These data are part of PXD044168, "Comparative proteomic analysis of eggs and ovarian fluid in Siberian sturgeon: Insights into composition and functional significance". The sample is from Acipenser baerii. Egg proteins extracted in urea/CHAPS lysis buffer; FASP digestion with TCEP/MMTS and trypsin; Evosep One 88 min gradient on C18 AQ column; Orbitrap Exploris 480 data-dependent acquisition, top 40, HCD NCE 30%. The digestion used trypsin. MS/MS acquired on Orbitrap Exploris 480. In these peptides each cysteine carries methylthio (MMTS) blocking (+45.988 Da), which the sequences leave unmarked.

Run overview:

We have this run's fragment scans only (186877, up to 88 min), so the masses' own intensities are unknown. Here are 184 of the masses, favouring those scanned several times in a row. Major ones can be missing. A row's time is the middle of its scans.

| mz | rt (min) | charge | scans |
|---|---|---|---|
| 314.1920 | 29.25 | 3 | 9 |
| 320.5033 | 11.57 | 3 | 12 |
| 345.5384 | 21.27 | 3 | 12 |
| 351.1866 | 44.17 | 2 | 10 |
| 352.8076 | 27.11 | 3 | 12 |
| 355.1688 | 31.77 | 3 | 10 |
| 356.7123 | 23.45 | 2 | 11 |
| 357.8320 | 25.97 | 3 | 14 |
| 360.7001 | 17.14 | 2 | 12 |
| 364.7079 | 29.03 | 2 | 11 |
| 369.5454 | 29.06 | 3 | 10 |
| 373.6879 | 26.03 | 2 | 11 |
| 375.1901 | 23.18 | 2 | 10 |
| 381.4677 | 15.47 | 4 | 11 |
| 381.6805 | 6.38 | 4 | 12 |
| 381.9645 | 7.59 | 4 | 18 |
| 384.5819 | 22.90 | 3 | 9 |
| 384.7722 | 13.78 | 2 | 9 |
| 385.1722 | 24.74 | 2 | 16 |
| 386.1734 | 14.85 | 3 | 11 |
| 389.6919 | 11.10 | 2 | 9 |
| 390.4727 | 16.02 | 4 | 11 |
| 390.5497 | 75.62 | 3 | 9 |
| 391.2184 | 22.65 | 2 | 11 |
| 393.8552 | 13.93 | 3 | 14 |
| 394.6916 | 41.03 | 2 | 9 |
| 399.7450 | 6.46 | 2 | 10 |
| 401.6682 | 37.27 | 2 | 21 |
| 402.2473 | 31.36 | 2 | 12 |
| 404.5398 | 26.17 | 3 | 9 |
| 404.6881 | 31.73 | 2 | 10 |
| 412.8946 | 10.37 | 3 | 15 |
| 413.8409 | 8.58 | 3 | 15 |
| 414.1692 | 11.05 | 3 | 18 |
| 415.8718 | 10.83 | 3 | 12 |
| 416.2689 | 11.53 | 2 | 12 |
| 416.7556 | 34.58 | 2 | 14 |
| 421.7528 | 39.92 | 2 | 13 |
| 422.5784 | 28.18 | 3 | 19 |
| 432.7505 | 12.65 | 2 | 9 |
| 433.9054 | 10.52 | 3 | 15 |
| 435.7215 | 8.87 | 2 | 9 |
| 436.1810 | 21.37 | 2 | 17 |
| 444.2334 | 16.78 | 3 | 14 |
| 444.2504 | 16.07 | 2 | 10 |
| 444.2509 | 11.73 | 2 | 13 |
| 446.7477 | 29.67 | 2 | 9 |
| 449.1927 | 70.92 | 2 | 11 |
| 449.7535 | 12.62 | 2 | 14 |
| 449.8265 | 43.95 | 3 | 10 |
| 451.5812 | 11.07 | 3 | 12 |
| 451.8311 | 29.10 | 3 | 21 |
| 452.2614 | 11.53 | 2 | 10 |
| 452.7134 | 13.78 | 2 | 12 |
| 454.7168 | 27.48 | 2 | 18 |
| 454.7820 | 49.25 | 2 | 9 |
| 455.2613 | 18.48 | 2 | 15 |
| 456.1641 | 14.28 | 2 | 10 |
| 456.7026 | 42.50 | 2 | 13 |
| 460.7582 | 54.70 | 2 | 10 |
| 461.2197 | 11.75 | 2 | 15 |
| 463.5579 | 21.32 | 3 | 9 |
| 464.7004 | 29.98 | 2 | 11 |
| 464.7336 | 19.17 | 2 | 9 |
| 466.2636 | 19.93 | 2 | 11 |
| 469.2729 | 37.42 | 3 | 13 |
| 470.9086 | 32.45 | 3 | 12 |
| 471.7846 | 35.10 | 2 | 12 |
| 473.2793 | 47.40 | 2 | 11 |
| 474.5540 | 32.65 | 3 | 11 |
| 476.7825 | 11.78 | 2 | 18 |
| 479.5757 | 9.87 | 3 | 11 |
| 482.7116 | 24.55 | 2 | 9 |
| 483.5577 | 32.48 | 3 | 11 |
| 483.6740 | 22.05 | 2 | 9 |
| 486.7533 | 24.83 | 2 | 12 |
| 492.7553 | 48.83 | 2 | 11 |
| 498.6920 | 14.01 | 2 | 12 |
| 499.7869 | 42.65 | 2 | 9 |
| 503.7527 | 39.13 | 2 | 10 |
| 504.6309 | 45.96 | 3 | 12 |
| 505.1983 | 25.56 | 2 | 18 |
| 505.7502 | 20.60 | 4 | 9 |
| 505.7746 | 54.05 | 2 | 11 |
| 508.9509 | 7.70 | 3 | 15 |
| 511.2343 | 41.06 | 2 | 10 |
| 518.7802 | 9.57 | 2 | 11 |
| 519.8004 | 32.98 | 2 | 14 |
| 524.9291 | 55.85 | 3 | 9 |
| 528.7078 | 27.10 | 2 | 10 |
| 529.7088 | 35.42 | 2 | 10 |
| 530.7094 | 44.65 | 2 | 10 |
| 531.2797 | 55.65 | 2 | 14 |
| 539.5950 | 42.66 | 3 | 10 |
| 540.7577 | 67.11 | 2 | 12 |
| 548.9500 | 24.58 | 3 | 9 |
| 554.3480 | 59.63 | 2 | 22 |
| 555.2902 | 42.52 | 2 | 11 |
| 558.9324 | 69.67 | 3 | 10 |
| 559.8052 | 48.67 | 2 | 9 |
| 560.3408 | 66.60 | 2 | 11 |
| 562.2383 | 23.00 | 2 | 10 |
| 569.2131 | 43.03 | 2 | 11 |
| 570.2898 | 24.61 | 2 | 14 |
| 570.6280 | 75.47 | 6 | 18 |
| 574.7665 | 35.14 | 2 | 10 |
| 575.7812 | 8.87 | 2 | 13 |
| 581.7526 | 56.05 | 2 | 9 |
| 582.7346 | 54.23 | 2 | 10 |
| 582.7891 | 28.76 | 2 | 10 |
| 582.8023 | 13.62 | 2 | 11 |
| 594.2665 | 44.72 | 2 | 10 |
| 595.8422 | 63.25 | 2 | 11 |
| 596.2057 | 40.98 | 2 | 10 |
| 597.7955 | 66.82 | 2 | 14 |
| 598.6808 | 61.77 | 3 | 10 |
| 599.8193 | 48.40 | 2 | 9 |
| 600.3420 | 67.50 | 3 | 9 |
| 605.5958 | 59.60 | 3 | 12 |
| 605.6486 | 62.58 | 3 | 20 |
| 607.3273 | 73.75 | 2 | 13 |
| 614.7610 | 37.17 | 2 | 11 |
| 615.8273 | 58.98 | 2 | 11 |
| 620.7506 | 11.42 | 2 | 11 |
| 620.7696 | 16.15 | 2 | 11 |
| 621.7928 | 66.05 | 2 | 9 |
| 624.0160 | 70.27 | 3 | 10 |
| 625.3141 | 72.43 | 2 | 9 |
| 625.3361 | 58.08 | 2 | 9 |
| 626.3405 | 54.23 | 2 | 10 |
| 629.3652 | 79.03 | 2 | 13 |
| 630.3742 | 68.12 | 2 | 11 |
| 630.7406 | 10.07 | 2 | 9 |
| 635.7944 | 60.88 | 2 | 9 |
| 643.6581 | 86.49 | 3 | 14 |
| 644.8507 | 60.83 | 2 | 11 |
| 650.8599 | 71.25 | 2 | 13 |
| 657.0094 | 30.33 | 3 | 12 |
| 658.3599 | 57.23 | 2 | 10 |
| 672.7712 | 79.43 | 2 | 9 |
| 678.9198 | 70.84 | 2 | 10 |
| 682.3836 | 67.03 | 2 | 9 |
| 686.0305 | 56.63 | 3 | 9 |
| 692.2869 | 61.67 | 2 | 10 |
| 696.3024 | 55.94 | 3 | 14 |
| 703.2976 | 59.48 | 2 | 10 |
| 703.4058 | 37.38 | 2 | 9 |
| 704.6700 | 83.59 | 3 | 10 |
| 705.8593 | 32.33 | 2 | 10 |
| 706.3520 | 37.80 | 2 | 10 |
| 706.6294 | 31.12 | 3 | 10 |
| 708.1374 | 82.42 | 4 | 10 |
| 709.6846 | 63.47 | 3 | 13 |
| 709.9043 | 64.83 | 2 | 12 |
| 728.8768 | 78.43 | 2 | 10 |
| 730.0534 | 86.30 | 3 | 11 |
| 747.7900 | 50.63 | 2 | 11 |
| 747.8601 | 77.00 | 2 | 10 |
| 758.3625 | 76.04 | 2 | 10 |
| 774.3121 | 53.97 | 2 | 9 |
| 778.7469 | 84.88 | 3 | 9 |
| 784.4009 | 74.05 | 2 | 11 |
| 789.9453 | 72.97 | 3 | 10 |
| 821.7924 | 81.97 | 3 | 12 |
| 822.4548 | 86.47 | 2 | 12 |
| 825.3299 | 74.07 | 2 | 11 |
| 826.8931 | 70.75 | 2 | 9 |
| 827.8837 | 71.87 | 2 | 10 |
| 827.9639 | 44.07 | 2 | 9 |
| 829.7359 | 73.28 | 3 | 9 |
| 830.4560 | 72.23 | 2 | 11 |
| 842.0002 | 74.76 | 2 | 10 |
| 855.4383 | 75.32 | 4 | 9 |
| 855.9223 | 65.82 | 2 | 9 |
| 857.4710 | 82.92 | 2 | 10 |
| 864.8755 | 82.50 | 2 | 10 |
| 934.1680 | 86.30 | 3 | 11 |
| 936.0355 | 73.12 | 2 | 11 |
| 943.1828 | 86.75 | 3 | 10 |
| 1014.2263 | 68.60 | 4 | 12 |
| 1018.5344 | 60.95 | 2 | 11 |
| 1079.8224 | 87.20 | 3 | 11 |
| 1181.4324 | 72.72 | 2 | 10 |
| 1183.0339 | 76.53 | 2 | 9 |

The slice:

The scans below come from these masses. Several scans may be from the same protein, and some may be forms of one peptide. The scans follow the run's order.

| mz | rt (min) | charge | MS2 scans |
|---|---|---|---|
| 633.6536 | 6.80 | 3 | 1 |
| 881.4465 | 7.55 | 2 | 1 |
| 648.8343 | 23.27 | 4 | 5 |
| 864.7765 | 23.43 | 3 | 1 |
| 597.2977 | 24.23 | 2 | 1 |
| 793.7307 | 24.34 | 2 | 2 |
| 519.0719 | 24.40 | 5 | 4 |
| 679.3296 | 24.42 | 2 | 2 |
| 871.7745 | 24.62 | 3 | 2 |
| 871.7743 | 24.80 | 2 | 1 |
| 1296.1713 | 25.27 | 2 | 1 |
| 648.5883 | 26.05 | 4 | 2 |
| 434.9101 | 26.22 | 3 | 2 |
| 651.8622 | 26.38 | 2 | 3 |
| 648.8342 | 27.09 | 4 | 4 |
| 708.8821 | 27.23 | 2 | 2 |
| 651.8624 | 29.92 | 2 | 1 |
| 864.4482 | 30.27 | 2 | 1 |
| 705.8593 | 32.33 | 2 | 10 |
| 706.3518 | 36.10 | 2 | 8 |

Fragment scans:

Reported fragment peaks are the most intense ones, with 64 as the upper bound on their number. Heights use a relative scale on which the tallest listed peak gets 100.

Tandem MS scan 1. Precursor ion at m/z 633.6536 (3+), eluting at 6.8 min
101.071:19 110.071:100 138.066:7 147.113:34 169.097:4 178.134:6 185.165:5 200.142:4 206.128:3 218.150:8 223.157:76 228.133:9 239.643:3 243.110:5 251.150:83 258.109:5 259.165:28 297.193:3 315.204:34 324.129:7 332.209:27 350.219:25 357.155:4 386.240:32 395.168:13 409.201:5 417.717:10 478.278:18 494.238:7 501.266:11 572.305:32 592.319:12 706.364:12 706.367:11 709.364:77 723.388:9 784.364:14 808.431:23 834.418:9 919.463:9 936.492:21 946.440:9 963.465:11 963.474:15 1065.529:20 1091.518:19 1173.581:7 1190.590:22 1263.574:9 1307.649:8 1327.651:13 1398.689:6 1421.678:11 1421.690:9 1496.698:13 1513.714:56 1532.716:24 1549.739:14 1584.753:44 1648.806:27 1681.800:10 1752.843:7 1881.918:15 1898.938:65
Labelled peaks:
y1+ 147.113
y2+ 218.150
y3+ 315.204
y4+ 386.240
y5+ 501.266
y6+ 572.305
y7+ 709.364
y8+ 808.431
y9+ 936.492
y10+ 1065.529
y13+ 1421.678
y14+ 1549.739
y15+ 1648.806
b2+ 251.150
b3+ 350.219
b4+ 478.278
b4++ 239.643
b5+ 592.319
b6+ 706.364
b7+ 834.418
b7++ 417.717
b8+ 963.465
b9+ 1091.518
b10+ 1190.590
b11+ 1327.651
b12+ 1398.689
b13+ 1513.714
b14+ 1584.753
b15+ 1681.800
b16+ 1752.843
y2-H2O+ 200.142
y3-H2O+ 297.193
y9-NH3+ 919.463
y14-NH3+ 1532.716
b3-H2O+ 332.209
b7-NH3++ 409.201
b8-NH3+ 946.440
b13-NH3+ 1496.698
b14-NH3++ 784.364
a2+ 223.157
parent+ 1898.938
int(AP) 169.097
int(VQ) 228.133
int(QN) 243.110
int(QE) 258.109
int(HAD) 324.129
int(QNN) 357.155
int(HADA) 395.168
int(EQVH) 494.238
immonium Q 101.071
immonium H 110.071
Putative peptide: HLVQNNQEQVHADAPAK (99%)
Protein: Vitellogenin (EOD39_12989, A0A662YPP2, Acipenser ruthenus)

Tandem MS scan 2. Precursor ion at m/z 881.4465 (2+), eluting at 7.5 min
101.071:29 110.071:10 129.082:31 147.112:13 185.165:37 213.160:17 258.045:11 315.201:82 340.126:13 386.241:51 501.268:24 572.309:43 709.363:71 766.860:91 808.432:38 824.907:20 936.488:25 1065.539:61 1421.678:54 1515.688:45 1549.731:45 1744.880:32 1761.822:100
Against scan 1, the neutral mass is about 137.06 Da lighter. Shared peaks include that scan's y5+, y6+, y7+, y8+, y9+, y10+, y13+ and y14+. Shifted by that mass: scan 1's b3+ to 213.160 (b2+ here).
Labelled peaks:
y1+ 147.112
y3+ 315.201
y4+ 386.241
y5+ 501.268
y6+ 572.309
y7+ 709.363
y8+ 808.432
y9+ 936.488
y10+ 1065.539
y13+ 1421.678
y14+ 1549.731
y15++ 824.907
b2+ 213.160
y14-NH3++ 766.860
a2+ 185.165
immonium Q 101.071
immonium H 110.071
Putative peptide: LVQNNQEQVHADAPAK (99%)
Protein: Vitellogenin (EOD39_12989, A0A662YPP2, Acipenser ruthenus)

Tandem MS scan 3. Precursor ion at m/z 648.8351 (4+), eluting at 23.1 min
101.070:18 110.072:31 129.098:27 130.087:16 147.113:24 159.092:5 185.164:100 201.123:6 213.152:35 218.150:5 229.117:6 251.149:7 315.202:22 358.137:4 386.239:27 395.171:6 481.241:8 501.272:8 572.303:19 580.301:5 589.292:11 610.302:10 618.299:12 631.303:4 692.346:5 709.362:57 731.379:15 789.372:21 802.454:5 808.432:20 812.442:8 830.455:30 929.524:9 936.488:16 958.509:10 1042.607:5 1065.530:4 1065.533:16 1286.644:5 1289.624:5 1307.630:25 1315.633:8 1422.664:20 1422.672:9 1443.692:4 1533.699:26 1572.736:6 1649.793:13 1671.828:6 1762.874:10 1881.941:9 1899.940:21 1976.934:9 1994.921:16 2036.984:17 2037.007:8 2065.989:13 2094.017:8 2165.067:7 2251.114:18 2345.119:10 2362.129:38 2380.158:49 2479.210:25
Relative to scan 1, this peptide measures about 693.37 Da heavier. The peaks in common include scan 1's y3+, y4+, y5+, y6+, y7+, y8+, y9+ and y10+.
Labelled peaks:
y1+ 147.113
y2+ 218.150
y3+ 315.202
y4+ 386.239
y5+ 501.272
y6+ 572.303
y7+ 709.362
y8+ 808.432
y9+ 936.488
y10+ 1065.533
y12+ 1307.630
y13+ 1422.664
y15+ 1649.793
y16+ 1762.874
y17+ 1899.940
y18+ 2036.984
y20+ 2251.114
y21+ 2380.158
y22+ 2479.210
b7+ 830.455
b9+ 1042.607
y1-NH3+ 130.087
y2-NH3+ 201.123
y7-NH3+ 692.346
y12-H2O+ 1289.624
y14-NH3+ 1533.699
y17-H2O+ 1881.941
y21-H2O+ 2362.129
b7-H2O+ 812.442
a2+ 185.164
a7+ 802.454
int(VE) 229.117
int(LH) 251.149
int(QN[Deamidated]N) 358.137
int(ETLH) 481.241
immonium Q 101.070
immonium H 110.072
Putative peptide: IVETLHHLVQN[Deamidated]NQEQVHADAPAK (80%); IVETLHHLVQNN[Deamidated]QEQVHADAPAK (15%)
Protein: Vitellogenin (EOD39_12989, A0A662YPP2, Acipenser ruthenus)

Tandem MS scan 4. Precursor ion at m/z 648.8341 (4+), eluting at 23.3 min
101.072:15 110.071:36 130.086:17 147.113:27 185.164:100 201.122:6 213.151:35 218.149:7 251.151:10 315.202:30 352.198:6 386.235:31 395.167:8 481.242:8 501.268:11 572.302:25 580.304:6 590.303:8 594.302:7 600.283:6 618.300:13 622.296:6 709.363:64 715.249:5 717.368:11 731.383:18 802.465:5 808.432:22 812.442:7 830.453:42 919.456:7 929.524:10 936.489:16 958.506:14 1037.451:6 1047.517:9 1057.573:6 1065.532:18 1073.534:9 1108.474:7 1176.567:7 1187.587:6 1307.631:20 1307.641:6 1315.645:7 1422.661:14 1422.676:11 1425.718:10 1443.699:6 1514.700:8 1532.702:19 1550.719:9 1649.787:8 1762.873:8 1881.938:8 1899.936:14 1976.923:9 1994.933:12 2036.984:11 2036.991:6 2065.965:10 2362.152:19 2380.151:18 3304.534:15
Against scan 1, the neutral mass is about 693.37 Da heavier. Shared peaks include scan 1's y3+, y4+, y5+, y6+, y7+, y8+, y9+ and y10+.
Labelled peaks:
y1+ 147.113
y2+ 218.149
y3+ 315.202
y4+ 386.235
y5+ 501.268
y6+ 572.302
y7+ 709.363
y8+ 808.432
y9+ 936.489
y10+ 1065.532
y12+ 1307.631
y13+ 1422.661
y14+ 1550.719
y15+ 1649.787
y16+ 1762.873
y17+ 1899.936
y18+ 2036.991
y19+++ 717.368
y21+ 2380.151
b7+ 830.453
y1-NH3+ 130.086
y2-NH3+ 201.122
y9-NH3+ 919.456
y10-H2O+ 1047.517
y11-NH3+ 1176.567
y14-H2O+ 1532.702
y17-H2O+ 1881.938
y21-H2O+ 2362.152
b7-H2O+ 812.442
a2+ 185.164
int(LH) 251.151
int(TLH) 352.198
int(HADA) 395.167
int(ETLH) 481.242
immonium Q 101.072
immonium H 110.071
Putative peptide: IVETLHHLVQN[Deamidated]NQEQVHADAPAK (85%); IVETLHHLVQNN[Deamidated]QEQVHADAPAK (10%)
Protein: Vitellogenin (EOD39_12989, A0A662YPP2, Acipenser ruthenus)

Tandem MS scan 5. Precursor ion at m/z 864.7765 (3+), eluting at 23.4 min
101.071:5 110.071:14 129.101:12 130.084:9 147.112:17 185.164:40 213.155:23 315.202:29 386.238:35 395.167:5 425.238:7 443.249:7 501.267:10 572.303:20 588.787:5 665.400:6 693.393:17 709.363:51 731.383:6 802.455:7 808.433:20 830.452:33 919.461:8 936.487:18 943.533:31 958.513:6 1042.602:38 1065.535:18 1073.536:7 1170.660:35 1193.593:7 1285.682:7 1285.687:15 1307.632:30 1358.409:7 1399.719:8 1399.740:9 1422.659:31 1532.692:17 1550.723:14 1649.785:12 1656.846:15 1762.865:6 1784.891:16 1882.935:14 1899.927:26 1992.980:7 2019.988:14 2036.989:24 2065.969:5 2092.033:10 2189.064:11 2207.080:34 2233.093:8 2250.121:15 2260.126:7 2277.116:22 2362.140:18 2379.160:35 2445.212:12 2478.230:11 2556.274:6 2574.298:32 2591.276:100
Same neutral mass as scan 4, in a different charge state and at about the same time. Shared peaks include scan 4's y10+, y12+, y13+, y14+, y15+, y16+, y17+ and y18+.
Labelled peaks:
y1+ 147.112
y3+ 315.202
y4+ 386.238
y5+ 501.267
y6+ 572.303
y7+ 709.363
y8+ 808.433
y9+ 936.487
y10+ 1065.535
y11+ 1193.593
y12+ 1307.632
y13+ 1422.659
y14+ 1550.723
y15+ 1649.785
y16+ 1762.865
y17+ 1899.927
y18+ 2036.989
b4+ 443.249
b6+ 693.393
b7+ 830.452
b8+ 943.533
b9+ 1042.602
b10+ 1170.660
b11+ 1285.687
b12+ 1399.740
b14+ 1656.846
b15+ 1784.891
b19+ 2207.080
y1-H2O+ 129.101
y1-NH3+ 130.084
y9-NH3+ 919.461
y11-NH3++ 588.787
y20-H2O+ 2233.093
y21-H2O+ 2362.140
b4-H2O+ 425.238
b19-H2O+ 2189.064
b20-H2O+ 2260.126
a2+ 185.164
a6+ 665.400
a7+ 802.455
int(HADA) 395.167
immonium Q 101.071
immonium H 110.071
Putative peptide: IVETLHHLVQN[Deamidated]NQEQVHADAPAK (98%)
Protein: Vitellogenin (EOD39_12989, A0A662YPP2, Acipenser ruthenus)

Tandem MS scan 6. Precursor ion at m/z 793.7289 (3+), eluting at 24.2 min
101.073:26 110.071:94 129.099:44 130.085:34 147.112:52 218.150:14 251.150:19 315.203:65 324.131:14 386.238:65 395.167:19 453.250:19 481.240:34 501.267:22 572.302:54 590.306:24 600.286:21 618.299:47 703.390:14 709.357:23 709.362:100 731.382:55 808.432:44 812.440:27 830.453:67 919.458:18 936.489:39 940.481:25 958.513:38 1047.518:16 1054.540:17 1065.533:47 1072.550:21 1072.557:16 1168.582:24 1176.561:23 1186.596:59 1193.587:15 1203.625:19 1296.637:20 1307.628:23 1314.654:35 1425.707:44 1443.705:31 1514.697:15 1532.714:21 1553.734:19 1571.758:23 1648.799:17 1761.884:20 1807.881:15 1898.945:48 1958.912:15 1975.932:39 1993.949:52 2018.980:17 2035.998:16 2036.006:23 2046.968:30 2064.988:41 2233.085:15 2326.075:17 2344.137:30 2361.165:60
Against scan 1, the neutral mass is about 480.23 Da heavier. Recurring here: scan 1's y4+, y5+, y6+, y7+, y8+, y9+, y10+ and y15+. Shifted by that mass: scan 1's b2+ to 731.382 (b6+ here), b3+ to 830.453 (b7+ here), b4+ to 958.513 (b8+ here), b5+ to 1072.550 (b9+ here), b6+ to 1186.596 (b10+ here).
Labelled peaks:
y1+ 147.112
y2+ 218.150
y3+ 315.203
y4+ 386.238
y5+ 501.267
y6+ 572.302
y7+ 709.362
y8+ 808.432
y9+ 936.489
y10+ 1065.533
y11+ 1193.587
y12+ 1307.628
y15+ 1648.799
y16+ 1761.884
y17+ 1898.945
y18+ 2036.006
b4+ 481.240
b5+ 618.299
b6+ 731.382
b7+ 830.453
b8+ 958.513
b9+ 1072.550
b10+ 1186.596
b11+ 1314.654
b12+ 1443.705
b13+ 1571.758
b15+ 1807.881
b17+ 1993.949
b18+ 2064.988
b20+ 2233.085
y1-NH3+ 130.085
y9-NH3+ 919.458
y10-H2O+ 1047.518
y11-NH3+ 1176.561
y14-NH3+ 1532.714
y18-NH3+ 2018.980
b5-H2O+ 600.286
b7-H2O+ 812.440
b9-H2O+ 1054.540
b10-H2O+ 1168.582
b11-H2O+ 1296.637
b13-H2O+ 1553.734
b17-H2O+ 1975.932
b18-H2O+ 2046.968
a5+ 590.306
a6+ 703.390
int(LH) 251.150
int(HAD) 324.131
int(HADA) 395.167
immonium H 110.071
Putative peptide: ETLHHLVQNNQEQVHADAPAK (99%)
Protein: Vitellogenin (EOD39_12989, A0A662YPP2, Acipenser ruthenus)

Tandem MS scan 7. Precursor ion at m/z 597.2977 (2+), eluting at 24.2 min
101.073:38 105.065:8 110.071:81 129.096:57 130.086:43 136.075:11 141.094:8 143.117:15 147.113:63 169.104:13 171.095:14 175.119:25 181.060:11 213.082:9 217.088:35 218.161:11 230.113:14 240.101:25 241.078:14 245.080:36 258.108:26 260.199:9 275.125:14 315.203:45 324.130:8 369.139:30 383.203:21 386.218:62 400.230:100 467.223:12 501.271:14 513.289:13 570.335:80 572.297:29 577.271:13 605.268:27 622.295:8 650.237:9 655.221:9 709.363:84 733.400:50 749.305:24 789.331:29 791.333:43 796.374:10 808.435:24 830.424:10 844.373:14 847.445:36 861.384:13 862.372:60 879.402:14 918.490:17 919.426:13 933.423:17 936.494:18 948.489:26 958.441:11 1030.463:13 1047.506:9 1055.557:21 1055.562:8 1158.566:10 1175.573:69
Compared with scan 2, the neutral mass is about 568.30 Da lighter. Shared peaks include that scan's y1+, y3+, y5+, y6+, y7+, y8+ and y9+.
Labelled peaks:
y1+ 147.113
y3+ 315.203
y5+ 501.271
y6+ 572.297
y7+ 709.363
y8+ 808.435
y9+ 936.494
b2+ 258.108
b5+ 622.295
b8+ 879.402
b10+ 1047.506
y1-NH3+ 130.086
y9-H2O+ 918.490
b2-H2O+ 240.101
b2-NH3+ 241.078
b3-NH3+ 369.139
b4-H2O+ 467.223
b5-NH3+ 605.268
b7-NH3+ 791.333
b8-H2O+ 861.384
b8-NH3+ 862.372
b9-H2O+ 958.441
b10-NH3+ 1030.463
a2+ 230.113
int(HAD) 324.130
immonium H 110.071
Putative peptide: QEQVHADAPAK (99%)
Protein: Vitellogenin (EOD39_12989, A0A662YPP2, Acipenser ruthenus)

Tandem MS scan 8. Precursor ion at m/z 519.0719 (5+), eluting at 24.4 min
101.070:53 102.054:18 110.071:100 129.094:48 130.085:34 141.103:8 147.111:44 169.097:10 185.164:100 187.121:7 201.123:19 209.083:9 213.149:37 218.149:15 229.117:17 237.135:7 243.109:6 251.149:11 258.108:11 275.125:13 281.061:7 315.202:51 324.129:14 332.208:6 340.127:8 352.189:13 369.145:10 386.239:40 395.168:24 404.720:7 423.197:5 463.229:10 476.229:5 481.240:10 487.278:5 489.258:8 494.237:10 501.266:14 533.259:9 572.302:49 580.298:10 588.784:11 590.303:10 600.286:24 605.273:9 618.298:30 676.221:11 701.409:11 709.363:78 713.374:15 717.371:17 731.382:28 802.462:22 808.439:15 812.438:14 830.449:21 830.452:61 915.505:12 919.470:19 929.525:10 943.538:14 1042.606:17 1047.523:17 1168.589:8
Against scan 4, this peptide measures about 0.98 Da lighter. The peaks in common include that scan's y1+, y2+, y3+, y4+, y5+, y6+, y7+ and y8+.
Labelled peaks:
y1+ 147.111
y2+ 218.149
y3+ 315.202
y4+ 386.239
y5+ 501.266
y6+ 572.302
y7+ 709.363
y8+ 808.439
y8++ 404.720
b7+ 830.452
b8+ 943.538
b9+ 1042.606
y1-NH3+ 130.085
y2-NH3+ 201.123
y9-NH3+ 919.470
y10-H2O+ 1047.523
y11-NH3++ 588.784
b7-H2O+ 812.438
a2+ 185.164
int(AP-CO) 141.103
int(AP) 169.097
int(VE) 229.117
int(VH) 237.135
int(QN) 243.109
int(LH) 251.149
int(QE) 258.108
int(HH) 275.125
int(HAD) 324.129
int(HADA) 395.168
int(VHAD) 423.197
int(ETLH) 481.240
int(HHLV) 487.278
int(TLHH) 489.258
int(EQVH) 494.237
immonium Q 101.070
immonium E 102.054
immonium H 110.071
Putative peptide: IVETLHHLVQNNQEQVHADAPAK (99%)
Protein: Vitellogenin (EOD39_12989, A0A662YPP2, Acipenser ruthenus)

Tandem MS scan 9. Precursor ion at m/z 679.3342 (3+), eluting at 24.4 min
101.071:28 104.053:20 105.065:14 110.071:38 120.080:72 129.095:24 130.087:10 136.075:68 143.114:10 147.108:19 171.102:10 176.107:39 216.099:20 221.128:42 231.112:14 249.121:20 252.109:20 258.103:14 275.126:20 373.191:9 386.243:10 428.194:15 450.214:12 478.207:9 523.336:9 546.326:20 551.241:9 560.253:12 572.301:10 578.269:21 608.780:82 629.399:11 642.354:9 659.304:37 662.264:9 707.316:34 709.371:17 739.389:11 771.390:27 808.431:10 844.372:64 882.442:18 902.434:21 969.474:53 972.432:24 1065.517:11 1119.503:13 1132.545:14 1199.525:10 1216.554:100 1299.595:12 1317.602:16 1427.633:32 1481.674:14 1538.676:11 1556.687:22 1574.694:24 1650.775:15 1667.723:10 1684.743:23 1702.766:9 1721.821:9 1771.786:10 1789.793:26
Compared with scan 1, the neutral mass is about 137.04 Da heavier. The peaks in common include scan 1's y4+, y6+, y7+, y8+ and y10+. Moved by the same mass: scan 1's b13+ to 1650.775 (b14+ here), b14+ to 1721.821 (b15+ here).
Labelled peaks:
y4+ 386.243
y6+ 572.301
y7+ 709.371
y8+ 808.431
y10+ 1065.517
b2+ 275.126
b14+ 1650.775
b15+ 1721.821
y1-NH3+ 130.087
immonium Q 101.071
immonium H 110.071
Putative peptide: HHLVQNNQEQVHADAPAK (70%); something else (30%)
Protein: Vitellogenin (EOD39_12989, A0A662YPP2, Acipenser ruthenus), if the peptide is right

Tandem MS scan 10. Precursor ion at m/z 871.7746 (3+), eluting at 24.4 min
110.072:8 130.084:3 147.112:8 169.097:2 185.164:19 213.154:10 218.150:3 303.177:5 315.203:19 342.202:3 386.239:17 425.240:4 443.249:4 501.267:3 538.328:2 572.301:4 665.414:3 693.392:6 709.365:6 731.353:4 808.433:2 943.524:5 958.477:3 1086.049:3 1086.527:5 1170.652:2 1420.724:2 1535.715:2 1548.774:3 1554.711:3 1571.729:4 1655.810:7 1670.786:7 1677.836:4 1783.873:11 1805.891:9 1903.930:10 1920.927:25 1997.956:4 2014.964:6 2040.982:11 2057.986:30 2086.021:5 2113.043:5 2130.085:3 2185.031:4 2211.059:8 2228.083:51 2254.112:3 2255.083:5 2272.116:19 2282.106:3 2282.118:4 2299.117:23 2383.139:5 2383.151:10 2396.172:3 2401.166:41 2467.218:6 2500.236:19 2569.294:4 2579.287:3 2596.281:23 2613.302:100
Labelled peaks: no ion series assigned
Putative peptide: no peptide assigned

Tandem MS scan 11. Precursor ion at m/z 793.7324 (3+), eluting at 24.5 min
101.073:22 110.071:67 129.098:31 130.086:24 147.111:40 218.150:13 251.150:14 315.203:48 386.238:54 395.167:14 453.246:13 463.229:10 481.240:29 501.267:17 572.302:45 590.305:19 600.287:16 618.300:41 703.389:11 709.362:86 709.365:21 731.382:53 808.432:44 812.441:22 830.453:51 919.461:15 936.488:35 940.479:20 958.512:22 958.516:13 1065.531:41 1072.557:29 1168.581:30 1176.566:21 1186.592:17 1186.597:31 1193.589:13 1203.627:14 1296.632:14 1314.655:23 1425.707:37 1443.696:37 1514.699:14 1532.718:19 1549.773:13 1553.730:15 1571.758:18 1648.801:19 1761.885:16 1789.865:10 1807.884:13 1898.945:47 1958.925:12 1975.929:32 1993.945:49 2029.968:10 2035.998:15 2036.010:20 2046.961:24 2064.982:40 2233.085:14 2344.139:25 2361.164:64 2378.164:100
The same precursor as scan 6 and at about the same time. The peaks in common include scan 6's y8+, y9+, y10+, y11+, y15+, y16+, y17+ and y18+.
Labelled peaks:
y1+ 147.111
y2+ 218.150
y3+ 315.203
y4+ 386.238
y5+ 501.267
y6+ 572.302
y7+ 709.362
y8+ 808.432
y9+ 936.488
y10+ 1065.531
y11+ 1193.589
y15+ 1648.801
y16+ 1761.885
y17+ 1898.945
y18+ 2036.010
b4+ 481.240
b5+ 618.300
b6+ 731.382
b7+ 830.453
b8+ 958.512
b9+ 1072.557
b10+ 1186.597
b11+ 1314.655
b12+ 1443.696
b13+ 1571.758
b15+ 1807.884
b17+ 1993.945
b18+ 2064.982
b20+ 2233.085
y1-NH3+ 130.086
y9-NH3+ 919.461
y11-NH3+ 1176.566
y14-NH3+ 1532.718
b4-H2O+ 463.229
b5-H2O+ 600.287
b7-H2O+ 812.441
b10-H2O+ 1168.581
b11-H2O+ 1296.632
b15-H2O+ 1789.865
b17-H2O+ 1975.929
b18-H2O+ 2046.961
a4+ 453.246
a5+ 590.305
a6+ 703.389
int(LH) 251.150
int(HADA) 395.167
immonium H 110.071
Putative peptide: ETLHHLVQNNQEQVHADAPAK (99%)
Protein: Vitellogenin (EOD39_12989, A0A662YPP2, Acipenser ruthenus)

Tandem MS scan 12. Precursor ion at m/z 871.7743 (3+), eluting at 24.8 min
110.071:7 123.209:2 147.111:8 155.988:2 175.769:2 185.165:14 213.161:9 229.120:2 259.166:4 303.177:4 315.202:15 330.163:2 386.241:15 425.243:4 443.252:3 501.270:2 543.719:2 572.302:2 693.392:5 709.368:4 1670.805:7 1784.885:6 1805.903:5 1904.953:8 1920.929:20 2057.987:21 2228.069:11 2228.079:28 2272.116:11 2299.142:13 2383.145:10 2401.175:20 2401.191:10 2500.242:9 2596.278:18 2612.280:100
Against scan 8, the neutral mass is about 21.98 Da heavier. Recurring here: that scan's y1+, y3+, y4+, y5+, y6+ and y7+.
Labelled peaks:
y1+ 147.111
y3+ 315.202
y4+ 386.241
y5+ 501.270
y6+ 572.302
y7+ 709.368
y15+ 1670.805
y17+ 1920.929
y18+ 2057.987
y20+ 2272.116
y21+ 2401.175
y22+ 2500.242
b2+ 213.161
b4+ 443.252
b6+ 693.392
b15+ 1805.903
b16+ 1904.953
b19+ 2228.079
b20+ 2299.142
y21-H2O+ 2383.145
b4-H2O+ 425.243
a2+ 185.165
int(VE) 229.120
immonium H 110.071
Putative peptide: IVETLHHLVQNNQEQVHADAPAK with a sodium ion in place of a proton (+21.982 Da); the site is not settled (90%)
Protein: Vitellogenin (EOD39_12989, A0A662YPP2, Acipenser ruthenus)

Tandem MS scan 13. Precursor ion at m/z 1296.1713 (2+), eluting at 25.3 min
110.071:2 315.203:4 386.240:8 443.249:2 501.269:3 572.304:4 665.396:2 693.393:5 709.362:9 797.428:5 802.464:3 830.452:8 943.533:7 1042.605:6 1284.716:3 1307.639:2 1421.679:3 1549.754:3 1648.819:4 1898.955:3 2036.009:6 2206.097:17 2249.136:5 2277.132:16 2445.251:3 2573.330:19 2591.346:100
Same neutral mass as scan 8, in a different charge state. Shared peaks include scan 8's b7+, b8+, b9+, y3+, y4+, y5+, y6+ and y7+.
Labelled peaks:
y3+ 315.203
y4+ 386.240
y5+ 501.269
y6+ 572.304
y7+ 709.362
y12+ 1307.639
y13+ 1421.679
y14+ 1549.754
y15+ 1648.819
y17+ 1898.955
y18+ 2036.009
b4+ 443.249
b6+ 693.393
b7+ 830.452
b8+ 943.533
b9+ 1042.605
b11+ 1284.716
b19+ 2206.097
b20+ 2277.132
b22+ 2445.251
a6+ 665.396
a20+ 2249.136
parent+ 2591.346
immonium H 110.071
Putative peptide: IVETLHHLVQNNQEQVHADAPAK (99%)
Protein: Vitellogenin (EOD39_12989, A0A662YPP2, Acipenser ruthenus)

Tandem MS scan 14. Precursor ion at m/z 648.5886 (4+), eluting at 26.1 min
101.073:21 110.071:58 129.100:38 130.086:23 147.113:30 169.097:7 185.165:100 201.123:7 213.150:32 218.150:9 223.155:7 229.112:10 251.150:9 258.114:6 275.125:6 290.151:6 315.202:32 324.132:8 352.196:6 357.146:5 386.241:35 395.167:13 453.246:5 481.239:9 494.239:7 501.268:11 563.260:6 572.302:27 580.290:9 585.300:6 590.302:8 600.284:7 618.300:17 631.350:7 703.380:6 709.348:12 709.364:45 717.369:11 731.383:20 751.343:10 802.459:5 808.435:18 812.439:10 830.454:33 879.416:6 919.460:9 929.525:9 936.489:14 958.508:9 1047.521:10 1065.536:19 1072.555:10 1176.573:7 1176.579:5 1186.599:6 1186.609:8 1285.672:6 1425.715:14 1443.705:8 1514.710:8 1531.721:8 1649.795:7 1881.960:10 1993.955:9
The same neutral mass as scan 8, in a different charge state, but 2 min later. Shared peaks include that scan's y1+, y2+, y3+, y4+, y5+, y6+, y7+ and y8+.
Labelled peaks:
y1+ 147.113
y2+ 218.150
y3+ 315.202
y4+ 386.241
y5+ 501.268
y6+ 572.302
y7+ 709.364
y8+ 808.435
y9+ 936.489
y10+ 1065.536
b7+ 830.454
y1-NH3+ 130.086
y2-NH3+ 201.123
y9-NH3+ 919.460
y10-H2O+ 1047.521
y11-NH3+ 1176.573
y14-H2O+ 1531.721
b7-H2O+ 812.439
a2+ 185.165
a7+ 802.459
int(AP) 169.097
int(LH-CO) 223.155
int(LH) 251.150
int(HH) 275.125
int(HAD) 324.132
int(TLH) 352.196
int(HADA) 395.167
int(ETLH) 481.239
int(EQVH) 494.239
immonium H 110.071
Putative peptide: IVETLHHLVQNNQEQVHADAPAK (99%)
Protein: Vitellogenin (EOD39_12989, A0A662YPP2, Acipenser ruthenus)

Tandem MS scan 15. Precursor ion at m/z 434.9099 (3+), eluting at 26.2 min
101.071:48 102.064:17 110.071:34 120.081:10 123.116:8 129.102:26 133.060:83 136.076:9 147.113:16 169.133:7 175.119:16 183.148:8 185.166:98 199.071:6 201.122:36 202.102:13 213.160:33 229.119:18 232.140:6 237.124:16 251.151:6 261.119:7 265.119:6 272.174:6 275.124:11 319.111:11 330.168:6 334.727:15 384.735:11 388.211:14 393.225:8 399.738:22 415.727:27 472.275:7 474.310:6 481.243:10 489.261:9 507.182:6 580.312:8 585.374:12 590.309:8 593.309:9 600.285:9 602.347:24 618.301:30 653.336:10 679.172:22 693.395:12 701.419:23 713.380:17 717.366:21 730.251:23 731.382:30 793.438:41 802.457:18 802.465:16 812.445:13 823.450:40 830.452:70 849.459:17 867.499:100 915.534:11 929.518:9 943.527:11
Relative to scan 13, the neutral mass is about 1288.62 Da lighter. The peaks in common include scan 13's b6+, b7+ and b8+. Shifted by that mass: that scan's y13+ to 133.060 (y1+ here).
Labelled peaks:
y1+ 133.060
y2+ 261.119
b2+ 213.160
b6+ 693.395
b7+ 830.452
b7++ 415.727
b8+ 943.527
b8++ 472.275
y5-NH3+ 593.309
b7-H2O+ 812.445
a2+ 185.166
a7+ 802.457
a8+ 915.534
int(VET) 330.168
int(LHH) 388.211
int(ETLH) 481.243
immonium Q 101.071
immonium H 110.071
Putative peptide: IVETLHHLVQN (95%)
Protein: Vitellogenin (EOD39_12989, A0A662YPP2, Acipenser ruthenus)

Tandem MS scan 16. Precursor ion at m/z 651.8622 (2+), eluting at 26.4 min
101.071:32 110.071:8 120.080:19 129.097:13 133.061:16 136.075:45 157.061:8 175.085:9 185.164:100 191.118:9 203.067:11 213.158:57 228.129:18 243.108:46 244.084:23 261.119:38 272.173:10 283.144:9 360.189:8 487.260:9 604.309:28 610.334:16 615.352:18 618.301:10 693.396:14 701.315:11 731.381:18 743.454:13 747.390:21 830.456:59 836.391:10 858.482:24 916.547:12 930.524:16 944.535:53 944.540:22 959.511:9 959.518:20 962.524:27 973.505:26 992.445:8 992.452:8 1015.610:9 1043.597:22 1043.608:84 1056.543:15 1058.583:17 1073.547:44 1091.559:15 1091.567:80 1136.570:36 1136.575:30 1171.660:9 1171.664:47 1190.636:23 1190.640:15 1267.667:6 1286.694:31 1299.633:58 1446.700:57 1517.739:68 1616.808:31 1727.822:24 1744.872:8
The same neutral mass as scan 15, in a different charge state and at about the same time. The peaks in common include scan 15's b2+, b6+, b7+, y1+ and y2+.
Labelled peaks:
y1+ 133.061
y2+ 261.119
y3+ 360.189
y5+ 610.334
y6+ 747.390
b2+ 213.158
b6+ 693.396
b7+ 830.456
y2-H2O+ 243.108
y9-NH3+ 1073.547
a2+ 185.164
immonium Q 101.071
immonium H 110.071
Putative peptide: IVETLHHLVQN (99%)
Protein: Vitellogenin (EOD39_12989, A0A662YPP2, Acipenser ruthenus)

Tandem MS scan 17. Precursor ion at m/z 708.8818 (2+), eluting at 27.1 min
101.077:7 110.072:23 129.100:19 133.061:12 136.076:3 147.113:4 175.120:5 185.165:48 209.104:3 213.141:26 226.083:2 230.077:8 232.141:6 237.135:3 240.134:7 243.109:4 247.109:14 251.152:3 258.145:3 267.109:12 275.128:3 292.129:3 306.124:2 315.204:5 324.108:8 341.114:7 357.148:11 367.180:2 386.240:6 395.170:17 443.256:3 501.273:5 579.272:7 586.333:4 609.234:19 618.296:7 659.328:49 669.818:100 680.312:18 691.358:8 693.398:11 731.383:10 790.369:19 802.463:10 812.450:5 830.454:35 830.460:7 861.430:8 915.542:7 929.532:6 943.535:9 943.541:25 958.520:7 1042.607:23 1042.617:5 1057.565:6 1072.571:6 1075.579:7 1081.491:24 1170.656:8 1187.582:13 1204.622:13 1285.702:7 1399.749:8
Compared with scan 16, this peptide measures about 114.04 Da heavier. Recurring here: scan 16's b6+, b7+ and y1+. Shifted by that mass: that scan's y6+ to 861.430 (y7+ here).
Labelled peaks:
y1+ 133.061
y2+ 247.109
y7+ 861.430
y9+ 1075.579
y10+ 1204.622
b4+ 443.256
b6+ 693.398
b7+ 830.454
b8+ 943.535
b9+ 1042.607
b10+ 1170.656
y2-NH3+ 230.077
y9-H2O+ 1057.565
y10-NH3+ 1187.582
b7-H2O+ 812.450
a2+ 185.165
a7+ 802.463
a8+ 915.542
immonium H 110.072
Putative peptide: IVETLHHLVQNN (99%)
Protein: Vitellogenin (EOD39_12989, A0A662YPP2, Acipenser ruthenus)

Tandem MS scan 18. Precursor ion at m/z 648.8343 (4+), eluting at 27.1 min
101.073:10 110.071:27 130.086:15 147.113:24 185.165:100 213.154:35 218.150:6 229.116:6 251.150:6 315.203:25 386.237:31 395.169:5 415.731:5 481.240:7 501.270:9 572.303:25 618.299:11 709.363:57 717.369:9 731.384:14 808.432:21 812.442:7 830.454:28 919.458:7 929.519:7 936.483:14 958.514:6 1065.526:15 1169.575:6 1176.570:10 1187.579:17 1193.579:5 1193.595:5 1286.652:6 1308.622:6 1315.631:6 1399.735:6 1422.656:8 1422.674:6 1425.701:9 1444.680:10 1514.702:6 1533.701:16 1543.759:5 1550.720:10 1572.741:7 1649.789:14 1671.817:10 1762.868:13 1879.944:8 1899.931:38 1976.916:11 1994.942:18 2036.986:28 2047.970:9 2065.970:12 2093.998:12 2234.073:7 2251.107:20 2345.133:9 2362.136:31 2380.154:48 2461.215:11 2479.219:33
Same neutral mass as scan 5, in a different charge state, but 4 min later. A modification may sit on another residue here, which would move the fragments between the two sites. Shared peaks include that scan's y10+, y11+, y13+, y14+, y15+, y16+, y17+ and y18+.
Labelled peaks:
y1+ 147.113
y2+ 218.150
y3+ 315.203
y4+ 386.237
y5+ 501.270
y6+ 572.303
y7+ 709.363
y8+ 808.432
y9+ 936.483
y10+ 1065.526
y11+ 1193.595
y12+ 1308.622
y13+ 1422.656
y14+ 1550.720
y15+ 1649.789
y16+ 1762.868
y17+ 1899.931
y18+ 2036.986
y19+++ 717.369
y20+ 2251.107
y21+ 2380.154
y22+ 2479.219
b7+ 830.454
b7++ 415.731
b12+ 1399.735
y1-NH3+ 130.086
y9-NH3+ 919.458
y11-NH3+ 1176.570
y14-NH3+ 1533.701
y20-NH3+ 2234.073
y21-H2O+ 2362.136
y22-H2O+ 2461.215
b7-H2O+ 812.442
a2+ 185.165
int(VE) 229.116
int(LH) 251.150
int(HADA) 395.169
int(ETLH) 481.240
immonium H 110.071
Putative peptide: IVETLHHLVQNN[Deamidated]QEQVHADAPAK (80%); IVETLHHLVQN[Deamidated]NQEQVHADAPAK (15%)
Protein: Vitellogenin (EOD39_12989, A0A662YPP2, Acipenser ruthenus)

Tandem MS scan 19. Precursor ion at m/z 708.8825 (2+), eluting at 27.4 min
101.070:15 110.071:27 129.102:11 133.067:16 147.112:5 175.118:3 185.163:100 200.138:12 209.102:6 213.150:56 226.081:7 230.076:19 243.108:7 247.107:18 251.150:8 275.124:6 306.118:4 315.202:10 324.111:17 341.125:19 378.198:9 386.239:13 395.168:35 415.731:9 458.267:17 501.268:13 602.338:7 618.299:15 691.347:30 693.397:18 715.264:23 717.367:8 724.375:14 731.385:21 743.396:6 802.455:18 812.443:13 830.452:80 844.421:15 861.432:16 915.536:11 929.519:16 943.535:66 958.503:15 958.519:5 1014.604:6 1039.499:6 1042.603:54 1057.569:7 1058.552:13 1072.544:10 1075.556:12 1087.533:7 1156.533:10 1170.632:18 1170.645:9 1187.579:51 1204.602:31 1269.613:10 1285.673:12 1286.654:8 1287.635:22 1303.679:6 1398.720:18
Same precursor as scan 17 and at about the same time. The peaks in common include scan 17's b7+, b8+, b9+, b10+, y2+, y7+, y9+ and y10+.
Labelled peaks:
y2+ 247.107
y6+ 724.375
y7+ 861.432
y9+ 1075.556
y10+ 1204.602
y11+ 1303.679
b6+ 693.397
b7+ 830.452
b7++ 415.731
b8+ 943.535
b9+ 1042.603
b10+ 1170.645
y2-NH3+ 230.076
y7-NH3+ 844.421
y9-H2O+ 1057.569
y9-NH3+ 1058.552
y10-NH3+ 1187.579
y11-H2O+ 1285.673
y11-NH3+ 1286.654
b7-H2O+ 812.443
a2+ 185.163
a7+ 802.455
a8+ 915.536
a9+ 1014.604
int(QN) 243.108
int(LH) 251.150
int(HH) 275.124
immonium Q 101.070
immonium H 110.071
Putative peptide: IVETLHHLVQNN (99%)
Protein: Vitellogenin (EOD39_12989, A0A662YPP2, Acipenser ruthenus)

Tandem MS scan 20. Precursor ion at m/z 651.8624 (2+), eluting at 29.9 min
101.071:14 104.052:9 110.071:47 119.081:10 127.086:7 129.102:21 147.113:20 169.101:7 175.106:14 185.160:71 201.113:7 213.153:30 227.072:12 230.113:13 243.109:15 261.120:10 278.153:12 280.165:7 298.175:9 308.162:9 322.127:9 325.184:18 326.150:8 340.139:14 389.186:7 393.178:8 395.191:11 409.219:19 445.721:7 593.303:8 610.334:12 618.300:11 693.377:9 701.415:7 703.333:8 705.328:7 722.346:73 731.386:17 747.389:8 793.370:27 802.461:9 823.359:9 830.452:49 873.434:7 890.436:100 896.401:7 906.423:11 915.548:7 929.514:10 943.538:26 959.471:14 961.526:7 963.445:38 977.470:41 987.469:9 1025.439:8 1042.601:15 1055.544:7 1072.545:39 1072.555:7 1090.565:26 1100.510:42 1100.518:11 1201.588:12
The same precursor as scan 16, but 4 min later. The peaks in common include that scan's b7+, y2+, y5+ and y6+.
Labelled peaks:
y2+ 261.120
y5+ 610.334
y6+ 747.389
y8+ 961.526
y9+ 1090.565
b7+ 830.452
b8+ 943.538
b9+ 1042.601
y2-H2O+ 243.109
y5-NH3+ 593.303
y9-H2O+ 1072.555
a7+ 802.461
a8+ 915.548
immonium Q 101.071
immonium H 110.071
Putative peptide: IVETLHHLVQN (99%)
Protein: Vitellogenin (EOD39_12989, A0A662YPP2, Acipenser ruthenus)

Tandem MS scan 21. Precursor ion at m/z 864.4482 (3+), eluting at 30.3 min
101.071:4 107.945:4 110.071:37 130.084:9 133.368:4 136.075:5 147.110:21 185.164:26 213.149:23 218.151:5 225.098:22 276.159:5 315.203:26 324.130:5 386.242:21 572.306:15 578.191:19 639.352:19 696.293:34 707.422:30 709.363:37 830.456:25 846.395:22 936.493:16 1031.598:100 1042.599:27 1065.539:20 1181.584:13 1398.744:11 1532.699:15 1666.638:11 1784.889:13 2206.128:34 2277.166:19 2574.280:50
The same neutral mass as scan 8, at another charge, but 6 min later. Recurring here: that scan's b7+, b9+, y1+, y2+, y3+, y4+, y6+ and y7+.
Labelled peaks:
y1+ 147.110
y2+ 218.151
y3+ 315.203
y4+ 386.242
y6+ 572.306
y7+ 709.363
y9+ 936.493
y10+ 1065.539
b7+ 830.456
b9+ 1042.599
b12+ 1398.744
b19+ 2206.128
b20+ 2277.166
y14-NH3+ 1532.699
y21-NH3++ 1181.584
a2+ 185.164
int(HAD) 324.130
immonium Q 101.071
immonium H 110.071
Putative peptide: IVETLHHLVQNNQEQVHADAPAK (99%)
Protein: Vitellogenin (EOD39_12989, A0A662YPP2, Acipenser ruthenus)

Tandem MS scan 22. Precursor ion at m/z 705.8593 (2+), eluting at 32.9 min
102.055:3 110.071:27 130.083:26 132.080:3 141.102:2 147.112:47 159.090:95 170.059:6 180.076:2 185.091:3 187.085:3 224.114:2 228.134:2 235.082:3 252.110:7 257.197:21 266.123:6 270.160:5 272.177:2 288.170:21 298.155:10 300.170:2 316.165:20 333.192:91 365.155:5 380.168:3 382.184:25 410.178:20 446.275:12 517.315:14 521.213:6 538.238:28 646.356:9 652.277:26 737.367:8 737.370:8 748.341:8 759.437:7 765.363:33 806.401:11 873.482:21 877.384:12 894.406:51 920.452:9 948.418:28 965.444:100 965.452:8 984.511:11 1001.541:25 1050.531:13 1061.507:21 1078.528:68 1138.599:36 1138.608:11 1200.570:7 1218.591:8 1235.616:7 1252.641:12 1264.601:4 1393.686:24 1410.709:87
Labelled peaks:
y1+ 147.112
y2+ 333.192
y3+ 446.275
y4+ 517.315
y5+ 646.356
y6+ 759.437
y7+ 873.482
y8+ 1001.541
y9+ 1138.599
y10+ 1252.641
b4+ 410.178
b5+ 538.238
b6+ 652.277
b7+ 765.363
b8+ 894.406
b9+ 965.444
b10+ 1078.528
b11+ 1264.601
y2-NH3+ 316.165
y8-NH3+ 984.511
y10-NH3+ 1235.616
b5-NH3+ 521.213
b7-NH3+ 748.341
b8-NH3+ 877.384
b9-NH3+ 948.418
b10-NH3+ 1061.507
a4+ 382.184
a7+ 737.370
a10+ 1050.531
parent+ 1410.709
int(NH-CO) 224.114
int(NI) 228.134
int(NH) 252.110
int(HQ) 266.123
int(IW-CO) 272.177
int(IW) 300.170
int(NHQ) 380.168
immonium E 102.055
immonium H 110.071
immonium W 159.090
Putative peptide: SANHQNIEAIWK (99%)
Protein: Vitellogenin (EOD39_12989, A0A662YPP2, Acipenser ruthenus)

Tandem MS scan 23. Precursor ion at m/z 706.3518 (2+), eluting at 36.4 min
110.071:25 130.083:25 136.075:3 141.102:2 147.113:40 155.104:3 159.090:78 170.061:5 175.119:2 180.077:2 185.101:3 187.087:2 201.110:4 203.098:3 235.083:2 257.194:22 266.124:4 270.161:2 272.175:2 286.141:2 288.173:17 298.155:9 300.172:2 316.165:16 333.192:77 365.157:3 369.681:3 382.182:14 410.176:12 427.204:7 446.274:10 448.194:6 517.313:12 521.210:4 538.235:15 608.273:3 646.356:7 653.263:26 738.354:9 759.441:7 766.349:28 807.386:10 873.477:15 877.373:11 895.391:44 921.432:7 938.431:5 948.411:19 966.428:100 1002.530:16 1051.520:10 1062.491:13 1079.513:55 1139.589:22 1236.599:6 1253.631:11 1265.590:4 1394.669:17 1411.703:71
Compared with scan 22, this peptide measures about 0.99 Da heavier. Recurring here: scan 22's b4+, b5+, y1+, y2+, y3+, y4+, y5+ and y6+. Shifted by that mass: scan 22's b6+ to 653.263, b7+ to 766.349, b8+ to 895.391, b9+ to 966.428, b10+ to 1079.513.
Labelled peaks:
y1+ 147.113
y2+ 333.192
y3+ 446.274
y4+ 517.313
y5+ 646.356
y6+ 759.441
y8+ 1002.530
y9+ 1139.589
y10+ 1253.631
b4+ 410.176
b5+ 538.235
b6+ 653.263
b7+ 766.349
b8+ 895.391
b8++ 448.194
b9+ 966.428
b10+ 1079.513
b11+ 1265.590
y2-NH3+ 316.165
y10-NH3+ 1236.599
b5-NH3+ 521.210
b8-H2O+ 877.373
b9-H2O+ 948.411
b10-NH3+ 1062.491
a4+ 382.182
a7+ 738.354
a9+ 938.431
a10+ 1051.520
parent+ 1411.703
int(HQ) 266.124
int(IW-CO) 272.175
int(IW) 300.172
immonium H 110.071
immonium W 159.090
Putative peptide: SANHQN[Deamidated]IEAIWK (60%); SANHQ[Deamidated]NIEAIWK (40%)
Protein: Vitellogenin (EOD39_12989, A0A662YPP2, Acipenser ruthenus)

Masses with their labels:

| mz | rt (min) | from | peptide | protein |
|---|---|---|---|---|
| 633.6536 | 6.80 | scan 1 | HLVQNNQEQVHADAPAK | Vitellogenin (A0A662YPP2) |
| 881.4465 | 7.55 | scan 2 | LVQNNQEQVHADAPAK | Vitellogenin (A0A662YPP2) |
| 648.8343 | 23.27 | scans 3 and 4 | IVETLHHLVQN[Deamidated]NQEQVHADAPAK (site uncertain) | Vitellogenin (A0A662YPP2) |
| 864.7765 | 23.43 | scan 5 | IVETLHHLVQN[Deamidated]NQEQVHADAPAK | Vitellogenin (A0A662YPP2) |
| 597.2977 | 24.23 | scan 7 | QEQVHADAPAK | Vitellogenin (A0A662YPP2) |
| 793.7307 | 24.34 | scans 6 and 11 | ETLHHLVQNNQEQVHADAPAK | Vitellogenin (A0A662YPP2) |
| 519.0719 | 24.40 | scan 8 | IVETLHHLVQNNQEQVHADAPAK | Vitellogenin (A0A662YPP2) |
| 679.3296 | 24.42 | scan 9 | HHLVQNNQEQVHADAPAK (uncertain) | Vitellogenin (A0A662YPP2), if the peptide is right |
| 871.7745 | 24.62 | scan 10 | unassigned | - |
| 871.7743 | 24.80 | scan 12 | IVETLHHLVQNNQEQVHADAPAK with a sodium ion in place of a proton (+21.982 Da); the site is not settled | Vitellogenin (A0A662YPP2) |
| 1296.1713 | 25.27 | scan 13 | IVETLHHLVQNNQEQVHADAPAK | Vitellogenin (A0A662YPP2) |
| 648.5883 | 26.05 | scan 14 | IVETLHHLVQNNQEQVHADAPAK | Vitellogenin (A0A662YPP2) |
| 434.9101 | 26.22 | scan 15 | IVETLHHLVQN | Vitellogenin (A0A662YPP2) |
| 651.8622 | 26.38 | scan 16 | IVETLHHLVQN | Vitellogenin (A0A662YPP2) |
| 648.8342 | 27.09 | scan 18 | IVETLHHLVQNN[Deamidated]QEQVHADAPAK (site uncertain) | Vitellogenin (A0A662YPP2) |
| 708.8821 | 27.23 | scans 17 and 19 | IVETLHHLVQNN | Vitellogenin (A0A662YPP2) |
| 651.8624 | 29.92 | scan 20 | IVETLHHLVQN | Vitellogenin (A0A662YPP2) |
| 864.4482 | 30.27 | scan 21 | IVETLHHLVQNNQEQVHADAPAK | Vitellogenin (A0A662YPP2) |
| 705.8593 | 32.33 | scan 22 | SANHQNIEAIWK | Vitellogenin (A0A662YPP2) |
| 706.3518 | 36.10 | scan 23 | SANHQN[Deamidated]IEAIWK (site uncertain) | Vitellogenin (A0A662YPP2) |

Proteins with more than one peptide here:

- Scans 1, 2, 3, 4, 5, 6, 7, 8, 11, 12, 13, 14, 15, 16, 17, 18, 19, 20, 21, 22 and 23: 8 peptides of Vitellogenin (EOD39_12989, A0A662YPP2, Acipenser ruthenus). These scans cover residues 306-328 and 338-349 of its 1635 residues. Scan 9 may belong here too.